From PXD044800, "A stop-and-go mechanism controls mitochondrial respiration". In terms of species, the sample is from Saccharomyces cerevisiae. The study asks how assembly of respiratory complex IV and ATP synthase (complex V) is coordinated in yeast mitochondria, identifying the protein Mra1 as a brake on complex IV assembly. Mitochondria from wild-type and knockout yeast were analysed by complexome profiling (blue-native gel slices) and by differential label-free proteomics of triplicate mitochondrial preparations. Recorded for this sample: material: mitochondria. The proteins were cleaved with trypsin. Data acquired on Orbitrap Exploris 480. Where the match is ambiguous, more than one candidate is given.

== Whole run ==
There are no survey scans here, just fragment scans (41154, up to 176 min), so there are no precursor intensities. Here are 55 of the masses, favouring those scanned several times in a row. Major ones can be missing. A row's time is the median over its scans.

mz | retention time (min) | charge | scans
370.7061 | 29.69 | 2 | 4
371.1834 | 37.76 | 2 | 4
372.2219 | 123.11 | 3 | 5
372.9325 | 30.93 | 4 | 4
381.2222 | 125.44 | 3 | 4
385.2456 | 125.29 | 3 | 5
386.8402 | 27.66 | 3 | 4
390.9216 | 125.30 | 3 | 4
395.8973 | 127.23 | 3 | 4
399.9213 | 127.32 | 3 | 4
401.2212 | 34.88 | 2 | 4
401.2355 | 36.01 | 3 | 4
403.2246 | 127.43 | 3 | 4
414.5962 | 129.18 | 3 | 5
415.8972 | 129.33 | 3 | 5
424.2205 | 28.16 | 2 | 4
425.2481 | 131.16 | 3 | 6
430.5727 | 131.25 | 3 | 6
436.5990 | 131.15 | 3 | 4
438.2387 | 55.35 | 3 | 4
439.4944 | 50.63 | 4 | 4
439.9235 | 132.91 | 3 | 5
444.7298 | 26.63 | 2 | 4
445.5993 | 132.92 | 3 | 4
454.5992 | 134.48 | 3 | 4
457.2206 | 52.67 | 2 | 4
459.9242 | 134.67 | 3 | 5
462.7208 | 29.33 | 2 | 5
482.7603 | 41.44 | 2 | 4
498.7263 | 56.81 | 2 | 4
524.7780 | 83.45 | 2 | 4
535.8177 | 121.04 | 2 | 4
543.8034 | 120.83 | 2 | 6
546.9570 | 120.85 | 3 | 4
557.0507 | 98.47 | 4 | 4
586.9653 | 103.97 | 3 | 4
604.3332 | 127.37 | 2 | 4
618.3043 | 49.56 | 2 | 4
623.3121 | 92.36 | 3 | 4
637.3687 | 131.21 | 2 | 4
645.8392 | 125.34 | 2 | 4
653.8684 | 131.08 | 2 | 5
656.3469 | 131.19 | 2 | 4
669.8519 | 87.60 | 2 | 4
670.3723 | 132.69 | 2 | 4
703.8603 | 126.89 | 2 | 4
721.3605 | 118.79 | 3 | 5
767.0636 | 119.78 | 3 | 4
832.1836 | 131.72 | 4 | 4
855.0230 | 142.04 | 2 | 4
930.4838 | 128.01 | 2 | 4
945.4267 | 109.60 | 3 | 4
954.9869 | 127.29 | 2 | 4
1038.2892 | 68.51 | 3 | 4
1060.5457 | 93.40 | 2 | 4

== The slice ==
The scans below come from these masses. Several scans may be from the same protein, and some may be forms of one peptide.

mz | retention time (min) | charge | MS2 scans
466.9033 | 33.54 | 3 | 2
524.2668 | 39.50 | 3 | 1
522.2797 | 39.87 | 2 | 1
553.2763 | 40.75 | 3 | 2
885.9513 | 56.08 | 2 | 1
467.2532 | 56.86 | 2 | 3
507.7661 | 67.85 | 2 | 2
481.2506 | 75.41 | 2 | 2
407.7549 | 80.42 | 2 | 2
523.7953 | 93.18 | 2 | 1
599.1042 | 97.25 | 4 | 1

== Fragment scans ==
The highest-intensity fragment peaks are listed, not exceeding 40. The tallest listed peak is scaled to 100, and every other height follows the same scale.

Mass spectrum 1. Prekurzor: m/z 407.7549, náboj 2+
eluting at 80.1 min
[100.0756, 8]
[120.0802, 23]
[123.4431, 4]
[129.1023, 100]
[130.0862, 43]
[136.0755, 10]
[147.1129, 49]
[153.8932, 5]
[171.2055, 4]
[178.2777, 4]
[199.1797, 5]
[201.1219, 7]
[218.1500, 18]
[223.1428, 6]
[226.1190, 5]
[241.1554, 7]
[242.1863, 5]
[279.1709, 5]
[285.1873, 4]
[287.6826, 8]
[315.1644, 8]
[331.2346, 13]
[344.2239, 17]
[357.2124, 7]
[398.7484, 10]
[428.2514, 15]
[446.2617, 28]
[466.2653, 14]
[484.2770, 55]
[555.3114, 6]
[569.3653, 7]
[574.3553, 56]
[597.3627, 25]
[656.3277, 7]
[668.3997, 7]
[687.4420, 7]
ID: [+27.9949]-VLKDIAK
Match confidence: highly likely, 85%
Not ruled out: anything else [less likely, 15%]
Source protein: Probable 2-methylcitrate dehydratase (PDH1, Q12428)
Ion assignments: 129.1023 = y1-H2O, 574.3553 = y5, 484.2770 = b4, 147.1129 = y1, 130.0862 = y1-NH3, 446.2617 = y4, 597.3627 = b5, 218.1500 = y2, 344.2239 = y6^2, 428.2514 = y4-H2O, 466.2653 = b4-H2O, 331.2346 = y3, 398.7484 = parent-H2O^2, 100.0756 = a1, 287.6826 = y5^2, 201.1219 = y2-NH3, 357.2124 = int LKD, 687.4420 = y6, 668.3997 = b6, 241.1554 = b2, 569.3653 = a5, 223.1428 = b2-H2O, 279.1709 = y5-NH3^2, 242.1863 = int LK

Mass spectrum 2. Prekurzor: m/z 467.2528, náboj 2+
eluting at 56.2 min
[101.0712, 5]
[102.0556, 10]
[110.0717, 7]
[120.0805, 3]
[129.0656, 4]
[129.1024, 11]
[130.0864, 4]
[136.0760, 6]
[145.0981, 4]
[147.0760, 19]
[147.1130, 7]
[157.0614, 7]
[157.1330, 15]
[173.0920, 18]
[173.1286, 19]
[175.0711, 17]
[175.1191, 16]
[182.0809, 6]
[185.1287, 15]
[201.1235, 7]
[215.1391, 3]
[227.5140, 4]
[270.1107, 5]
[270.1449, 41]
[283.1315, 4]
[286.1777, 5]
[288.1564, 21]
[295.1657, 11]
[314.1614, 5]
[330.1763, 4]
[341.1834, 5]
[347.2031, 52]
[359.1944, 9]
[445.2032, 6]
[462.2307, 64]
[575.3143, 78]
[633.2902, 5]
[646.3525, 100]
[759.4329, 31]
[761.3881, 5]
ID: SSLALDTAR
Match confidence: almost certain, 99%
Source protein: Probable 2-methylcitrate dehydratase (PDH1, Q12428)
Ion assignments: 646.3525 = y6, 575.3143 = y5, 462.2307 = y4, 347.2031 = y3, 270.1449 = b3-H2O, 759.4329 = y7, 288.1564 = b3, 147.0760 = a2, 173.1286 = int SL-CO, 173.0920 = int TA, 175.0711 = b2, 175.1191 = y1, 185.1287 = int LA, 157.1330 = int LA-CO, 359.1944 = b4, 157.0614 = b2-H2O, 201.1235 = int SL, 445.2032 = y4-NH3, 341.1834 = b4-H2O, 145.0981 = int TA-CO, 330.1763 = y3-NH3

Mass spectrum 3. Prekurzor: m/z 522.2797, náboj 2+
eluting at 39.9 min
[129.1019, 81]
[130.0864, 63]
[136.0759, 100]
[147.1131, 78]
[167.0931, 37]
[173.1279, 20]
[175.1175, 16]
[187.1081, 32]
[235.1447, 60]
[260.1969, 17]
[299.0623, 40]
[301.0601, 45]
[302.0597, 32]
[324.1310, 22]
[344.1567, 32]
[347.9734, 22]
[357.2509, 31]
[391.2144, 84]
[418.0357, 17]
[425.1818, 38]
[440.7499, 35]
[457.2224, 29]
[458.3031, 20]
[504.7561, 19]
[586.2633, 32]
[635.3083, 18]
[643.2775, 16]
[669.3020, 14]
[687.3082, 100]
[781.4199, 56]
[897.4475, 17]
ID: YVH[+57.0215]ETPLK
Match confidence: more likely than not, 70%
Not ruled out: anything else [less likely, 30%]
Source protein: Probable 2-methylcitrate dehydratase (PDH1, Q12428), if the peptide is right
Ion assignments: 687.3082 = b5, 136.0759 = imm. Y, 391.2144 = y6^2, 129.1019 = y1-H2O, 147.1131 = y1, 130.0864 = y1-NH3, 235.1447 = a2, 781.4199 = y6, 425.1818 = int H[+57.0215]ET, 440.7499 = y7^2, 344.1567 = b5^2, 586.2633 = b4, 357.2509 = y3, 457.2224 = b3, 324.1310 = int H[+57.0215]E, 458.3031 = y4, 897.4475 = b7, 260.1969 = y2, 669.3020 = b5-H2O

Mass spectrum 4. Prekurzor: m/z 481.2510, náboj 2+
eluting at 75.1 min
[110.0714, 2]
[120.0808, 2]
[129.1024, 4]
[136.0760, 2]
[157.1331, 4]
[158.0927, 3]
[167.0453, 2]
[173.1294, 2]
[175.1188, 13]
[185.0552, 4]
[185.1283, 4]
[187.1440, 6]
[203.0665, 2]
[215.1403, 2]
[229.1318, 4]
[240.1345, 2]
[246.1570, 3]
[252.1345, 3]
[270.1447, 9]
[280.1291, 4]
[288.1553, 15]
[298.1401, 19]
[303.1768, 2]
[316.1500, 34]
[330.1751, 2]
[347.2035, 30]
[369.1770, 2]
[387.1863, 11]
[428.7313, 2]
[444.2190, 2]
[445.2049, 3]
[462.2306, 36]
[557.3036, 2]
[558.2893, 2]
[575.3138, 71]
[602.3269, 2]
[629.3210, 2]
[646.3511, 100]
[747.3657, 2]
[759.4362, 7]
Relative to scan 2, this peptide measures about 28.00 Da heavier. The peaks in common include scan 2's y1, y3, y4, y5, y6 and y7. Shifted by that mass: scan 2's b2 to 203.0665, b3 to 316.1500, b4 to 387.1863.
ID: [+27.9949]-SSLALDTAR
Match confidence: highly likely, 85%
Not ruled out: anything else [less likely, 15%]
Source protein: Probable 2-methylcitrate dehydratase (PDH1, Q12428)
Ion assignments: 646.3511 = y6, 575.3138 = y5, 462.2306 = y4, 316.1500 = b3, 347.2035 = y3, 298.1401 = b3-H2O, 175.1188 = y1, 387.1863 = b4, 759.4362 = y7, 229.1318 = y2-NH3, 185.1283 = int LA, 185.0552 = b2-H2O, 157.1331 = int LA-CO, 445.2049 = y4-NH3, 246.1570 = y2, 158.0927 = y1-NH3, 330.1751 = y3-NH3, 558.2893 = y5-NH3, 444.2190 = y4-H2O, 203.0665 = b2, 557.3036 = y5-H2O, 629.3210 = y6-NH3, 369.1770 = b4-H2O

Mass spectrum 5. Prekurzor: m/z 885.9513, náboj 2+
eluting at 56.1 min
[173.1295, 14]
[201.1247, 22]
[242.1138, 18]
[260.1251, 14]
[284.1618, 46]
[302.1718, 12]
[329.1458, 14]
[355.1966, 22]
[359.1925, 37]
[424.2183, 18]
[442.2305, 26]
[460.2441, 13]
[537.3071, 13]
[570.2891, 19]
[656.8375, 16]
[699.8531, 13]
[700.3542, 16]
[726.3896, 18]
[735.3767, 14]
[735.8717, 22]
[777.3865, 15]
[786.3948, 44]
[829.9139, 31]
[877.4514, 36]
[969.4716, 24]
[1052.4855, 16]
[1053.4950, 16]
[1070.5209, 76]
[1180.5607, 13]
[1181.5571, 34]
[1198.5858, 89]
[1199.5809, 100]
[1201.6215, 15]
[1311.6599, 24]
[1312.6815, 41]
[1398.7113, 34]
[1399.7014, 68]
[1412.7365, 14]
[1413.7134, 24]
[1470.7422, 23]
ID: LSTASIQTNERPNPDK
Match confidence: almost certain, 99%
Source protein: Probable 2-methylcitrate dehydratase (PDH1, Q12428)
Ion assignments: 1199.5809 = y10+i, 1198.5858 = y10, 1070.5209 = y9, 284.1618 = b3-H2O, 359.1925 = y3, 877.4514 = parent-NH3^2, 1181.5571 = y10-NH3, 1398.7113 = y12, 442.2305 = b5-H2O, 1311.6599 = y11, 969.4716 = y8, 355.1966 = b4-H2O, 201.1247 = b2, 735.8717 = y13^2+i, 570.2891 = y5, 242.1138 = int STA-H2O, 726.3896 = y6, 1053.4950 = y9-NH3, 700.3542 = y12^2+i, 1201.6215 = b11, 777.3865 = y14-NH3^2, 260.1251 = int STA, 173.1295 = a2, 735.3767 = y13^2, 1412.7365 = b13, 1180.5607 = y10-H2O, 460.2441 = b5, 699.8531 = y12^2, 302.1718 = b3

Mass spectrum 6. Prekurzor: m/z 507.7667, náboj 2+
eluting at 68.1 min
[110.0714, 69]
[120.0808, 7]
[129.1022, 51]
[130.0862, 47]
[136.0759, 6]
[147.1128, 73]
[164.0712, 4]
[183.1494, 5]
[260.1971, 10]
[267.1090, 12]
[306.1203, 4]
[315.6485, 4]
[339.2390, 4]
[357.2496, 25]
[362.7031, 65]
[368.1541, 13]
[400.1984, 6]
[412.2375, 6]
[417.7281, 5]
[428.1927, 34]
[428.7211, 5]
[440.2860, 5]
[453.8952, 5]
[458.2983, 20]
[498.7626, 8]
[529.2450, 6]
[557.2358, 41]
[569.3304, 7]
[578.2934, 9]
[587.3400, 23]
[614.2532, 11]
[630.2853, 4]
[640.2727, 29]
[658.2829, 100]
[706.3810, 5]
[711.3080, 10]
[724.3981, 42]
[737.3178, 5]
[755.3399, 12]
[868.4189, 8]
ID: [+27.9949]-YVHETPLK
Match confidence: highly likely, 90%
Source protein: Probable 2-methylcitrate dehydratase (PDH1, Q12428)
Ion assignments: 658.2829 = b5, 147.1128 = y1, 110.0714 = imm. H, 362.7031 = y6^2, 129.1022 = y1-H2O, 130.0862 = y1-NH3, 724.3981 = y6, 557.2358 = b4, 428.1927 = b3, 640.2727 = b5-H2O, 357.2496 = y3, 587.3400 = y5, 458.2983 = y4, 368.1541 = int HET, 755.3399 = b6, 267.1090 = int HE, 260.1971 = y2, 868.4189 = b7, 498.7626 = parent-H2O^2, 569.3304 = y5-H2O, 412.2375 = y7^2, 136.0759 = imm. Y, 400.1984 = a3, 440.2860 = y4-H2O, 630.2853 = a5, 339.2390 = y3-H2O, 164.0712 = a1

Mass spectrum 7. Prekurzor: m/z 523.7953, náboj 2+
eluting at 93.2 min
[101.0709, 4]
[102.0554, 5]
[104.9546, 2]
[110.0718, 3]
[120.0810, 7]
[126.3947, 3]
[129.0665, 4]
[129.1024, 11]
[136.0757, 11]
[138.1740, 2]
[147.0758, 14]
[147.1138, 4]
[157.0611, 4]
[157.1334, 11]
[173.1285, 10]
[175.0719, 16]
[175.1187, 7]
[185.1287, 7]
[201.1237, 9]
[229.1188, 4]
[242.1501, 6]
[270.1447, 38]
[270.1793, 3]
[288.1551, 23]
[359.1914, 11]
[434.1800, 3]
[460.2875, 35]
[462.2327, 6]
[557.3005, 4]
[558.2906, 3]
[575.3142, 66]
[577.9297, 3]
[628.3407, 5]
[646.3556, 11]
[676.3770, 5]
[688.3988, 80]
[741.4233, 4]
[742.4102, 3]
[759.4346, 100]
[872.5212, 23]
Against scan 2, the neutral mass is about 113.09 Da heavier. Shared peaks include scan 2's b2, b3 and b4. Moved by the same mass: that scan's y3 to 460.2875 (y4 here), y4 to 575.3142 (y5 here), y5 to 688.3988 (y6 here), y6 to 759.4346 (y7 here), y7 to 872.5212 (y8 here).
ID: SSLALDTARL
Match confidence: almost certain, 99%
Source protein: Probable 2-methylcitrate dehydratase (PDH1, Q12428)
Ion assignments: 759.4346 = y7, 688.3988 = y6, 575.3142 = y5, 270.1447 = b3-H2O, 460.2875 = y4, 872.5212 = y8, 288.1551 = b3, 175.0719 = b2, 147.0758 = a2, 359.1914 = b4, 157.1334 = int LA-CO, 173.1285 = int SL-CO, 201.1237 = int SL, 185.1287 = int LA, 157.0611 = b2-H2O, 229.1188 = int LD, 557.3005 = y5-H2O, 741.4233 = y7-H2O, 558.2906 = y5-NH3, 742.4102 = y7-NH3

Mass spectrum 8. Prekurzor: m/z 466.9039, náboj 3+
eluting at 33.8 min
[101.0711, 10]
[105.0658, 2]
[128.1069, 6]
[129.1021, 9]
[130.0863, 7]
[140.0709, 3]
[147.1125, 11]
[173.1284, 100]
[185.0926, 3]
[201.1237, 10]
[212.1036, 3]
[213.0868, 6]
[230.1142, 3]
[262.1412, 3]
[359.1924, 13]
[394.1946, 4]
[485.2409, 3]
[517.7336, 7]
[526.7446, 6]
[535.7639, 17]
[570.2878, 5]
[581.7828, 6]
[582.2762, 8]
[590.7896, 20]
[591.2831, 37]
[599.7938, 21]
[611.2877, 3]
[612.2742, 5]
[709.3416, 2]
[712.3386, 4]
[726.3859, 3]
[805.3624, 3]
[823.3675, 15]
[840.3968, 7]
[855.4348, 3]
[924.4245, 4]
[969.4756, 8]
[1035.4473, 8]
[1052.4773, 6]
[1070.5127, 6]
Relative to scan 5, this peptide measures about 372.20 Da lighter. Recurring here: scan 5's y3, y5, y6, y8 and y9.
ID: SIQTNERPNPDK
Match confidence: almost certain, 99%
Source protein: Probable 2-methylcitrate dehydratase (PDH1, Q12428)
Ion assignments: 173.1284 = a2, 591.2831 = y10-NH3^2, 599.7938 = y10^2, 590.7896 = y10-H2O^2, 535.7639 = y9^2, 359.1924 = y3, 147.1125 = y1, 101.0711 = imm. Q, 201.1237 = b2, 129.1021 = y1-H2O, 969.4756 = y8, 130.0863 = y1-NH3, 1070.5127 = y9, 213.0868 = int PD, 570.2878 = y5, 485.2409 = y8^2, 185.0926 = int PD-CO, 726.3859 = y6, 855.4348 = y7, 212.1036 = int PN, 230.1142 = int QT, 262.1412 = y2

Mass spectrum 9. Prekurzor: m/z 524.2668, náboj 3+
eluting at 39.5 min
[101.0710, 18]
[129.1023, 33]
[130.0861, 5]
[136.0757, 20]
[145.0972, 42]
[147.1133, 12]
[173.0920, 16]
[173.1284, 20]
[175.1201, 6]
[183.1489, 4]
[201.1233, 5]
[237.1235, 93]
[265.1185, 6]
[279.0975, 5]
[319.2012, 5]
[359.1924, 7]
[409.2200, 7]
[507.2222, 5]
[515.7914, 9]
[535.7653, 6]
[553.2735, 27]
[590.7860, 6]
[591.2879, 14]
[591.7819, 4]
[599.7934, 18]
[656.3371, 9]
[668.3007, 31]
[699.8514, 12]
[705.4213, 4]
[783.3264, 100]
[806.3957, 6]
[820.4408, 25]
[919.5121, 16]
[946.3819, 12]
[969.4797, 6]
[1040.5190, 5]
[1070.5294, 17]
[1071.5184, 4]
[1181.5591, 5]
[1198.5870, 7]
Compared with scan 8, this peptide measures about 172.09 Da heavier. Shared peaks include that scan's y1, y3, y8, y9, y9^2 and y10^2.
ID: TASIQTNERPNPDK
Match confidence: almost certain, 99%
Source protein: Probable 2-methylcitrate dehydratase (PDH1, Q12428)
Ion assignments: 237.1235 = y4^2, 145.0972 = a2, 129.1023 = y1-H2O, 173.1284 = int SI-CO, 101.0710 = imm. Q, 599.7934 = y10^2, 1070.5294 = y9, 173.0920 = b2, 591.2879 = y10-NH3^2, 147.1133 = y1, 699.8514 = y12^2, 656.3371 = y11^2, 1198.5870 = y10, 359.1924 = y3, 969.4797 = y8, 535.7653 = y9^2, 590.7860 = y10-H2O^2, 1181.5591 = y10-NH3, 130.0861 = y1-NH3, 201.1233 = int SI

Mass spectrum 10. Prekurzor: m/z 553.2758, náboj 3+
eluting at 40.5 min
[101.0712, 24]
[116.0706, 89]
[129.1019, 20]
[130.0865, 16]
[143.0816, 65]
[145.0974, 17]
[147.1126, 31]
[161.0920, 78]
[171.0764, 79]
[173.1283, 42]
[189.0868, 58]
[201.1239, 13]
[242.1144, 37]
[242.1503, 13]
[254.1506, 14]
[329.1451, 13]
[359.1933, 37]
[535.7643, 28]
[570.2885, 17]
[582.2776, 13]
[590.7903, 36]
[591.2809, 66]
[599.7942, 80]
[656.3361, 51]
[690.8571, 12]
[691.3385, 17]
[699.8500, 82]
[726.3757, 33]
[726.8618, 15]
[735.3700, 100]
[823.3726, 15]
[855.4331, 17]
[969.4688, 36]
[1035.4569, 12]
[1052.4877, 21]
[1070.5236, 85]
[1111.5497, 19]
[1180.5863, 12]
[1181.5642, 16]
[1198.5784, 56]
Compared with scan 9, this peptide measures about 87.03 Da heavier. Shared peaks include that scan's y3, y8, y9, y9^2, y10, y10^2, y11^2 and y12^2.
ID: STASIQTNERPNPDK
Match confidence: almost certain, 99%
Source protein: Probable 2-methylcitrate dehydratase (PDH1, Q12428)
Ion assignments: 735.3700 = y13^2, 1070.5236 = y9, 699.8500 = y12^2, 599.7942 = y10^2, 171.0764 = b2-H2O, 161.0920 = a2, 591.2809 = y10-NH3^2, 189.0868 = b2, 1198.5784 = y10, 656.3361 = y11^2, 173.1283 = int SI-CO, 242.1144 = b3-H2O, 359.1933 = y3, 969.4688 = y8, 590.7903 = y10-H2O^2, 147.1126 = y1, 535.7643 = y9^2, 101.0712 = imm. Q, 129.1019 = y1-H2O, 855.4331 = y7, 570.2885 = y5, 691.3385 = y12-NH3^2, 130.0865 = y1-NH3, 1181.5642 = y10-NH3, 726.8618 = y13-NH3^2, 242.1503 = int IQ, 329.1451 = b4-H2O, 201.1239 = int SI

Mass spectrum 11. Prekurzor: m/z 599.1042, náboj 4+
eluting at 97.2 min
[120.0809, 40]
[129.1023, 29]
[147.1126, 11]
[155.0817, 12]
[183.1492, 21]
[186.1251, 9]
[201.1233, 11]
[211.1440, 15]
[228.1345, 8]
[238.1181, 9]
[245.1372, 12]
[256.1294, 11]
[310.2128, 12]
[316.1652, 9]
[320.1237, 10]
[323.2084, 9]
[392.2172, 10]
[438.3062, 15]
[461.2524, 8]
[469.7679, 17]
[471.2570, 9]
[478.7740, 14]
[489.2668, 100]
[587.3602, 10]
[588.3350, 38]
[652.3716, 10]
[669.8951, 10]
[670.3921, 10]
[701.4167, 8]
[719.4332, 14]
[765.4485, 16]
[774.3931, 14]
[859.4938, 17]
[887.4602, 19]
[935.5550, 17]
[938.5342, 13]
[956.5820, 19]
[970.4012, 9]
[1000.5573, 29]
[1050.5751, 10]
ID: FK[+57.0215]QAQNIIKPIVPGTIVPSGTK
Match confidence: about even, 45%
Not ruled out: [+57.0215]-FKQAQNIIKPIVPGTIVPSGTK [less likely, 30%]; anything else [less likely, 25%]
The doubt is over which residue is modified.
Source protein: Probable 2-methylcitrate dehydratase (PDH1, Q12428), if the peptide is right
Ion assignments for the leading candidate: 489.2668 = y5, 120.0809 = imm. F, 588.3350 = y6, 129.1023 = y1-H2O, 1000.5573 = b8, 183.1492 = int PI-CO, 887.4602 = b7, 469.7679 = y10-H2O^2, 859.4938 = y9, 211.1440 = int PI, 438.3062 = int KPIV, 478.7740 = y10^2, 774.3931 = b6, 719.4332 = b12^2, 938.5342 = y10-H2O, 310.2128 = int PIV, 245.1372 = y5^2, 155.0817 = int PG, 147.1126 = y1, 256.1294 = int PGT, 392.2172 = y4, 670.3921 = b11^2+i, 669.8951 = b11^2, 471.2570 = y5-H2O, 238.1181 = int PGT-H2O, 316.1652 = b2-NH3, 701.4167 = y7, 228.1345 = int NI, 461.2524 = b3

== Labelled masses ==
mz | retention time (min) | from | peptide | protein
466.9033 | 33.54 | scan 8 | SIQTNERPNPDK | PDH1
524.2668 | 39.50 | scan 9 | TASIQTNERPNPDK | PDH1
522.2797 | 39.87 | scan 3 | YVH[+57.0215]ETPLK (uncertain) | PDH1, if the peptide is right
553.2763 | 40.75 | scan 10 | STASIQTNERPNPDK | PDH1
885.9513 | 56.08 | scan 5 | LSTASIQTNERPNPDK | PDH1
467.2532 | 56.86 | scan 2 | SSLALDTAR | PDH1
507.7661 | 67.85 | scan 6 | [+27.9949]-YVHETPLK | PDH1
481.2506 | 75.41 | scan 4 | [+27.9949]-SSLALDTAR | PDH1
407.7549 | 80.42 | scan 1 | [+27.9949]-VLKDIAK | PDH1
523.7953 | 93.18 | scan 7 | SSLALDTARL | PDH1
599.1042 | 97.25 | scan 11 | FK[+57.0215]QAQNIIKPIVPGTIVPSGTK (only a guess) | PDH1, if the peptide is right

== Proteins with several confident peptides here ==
- Scans 1, 2, 4, 5, 6, 7, 8, 9 and 10: 8 peptides of Probable 2-methylcitrate dehydratase (PDH1, Q12428). These scans cover residues 24-64 of its 516 residues. Scans 3 and 11 may belong here too.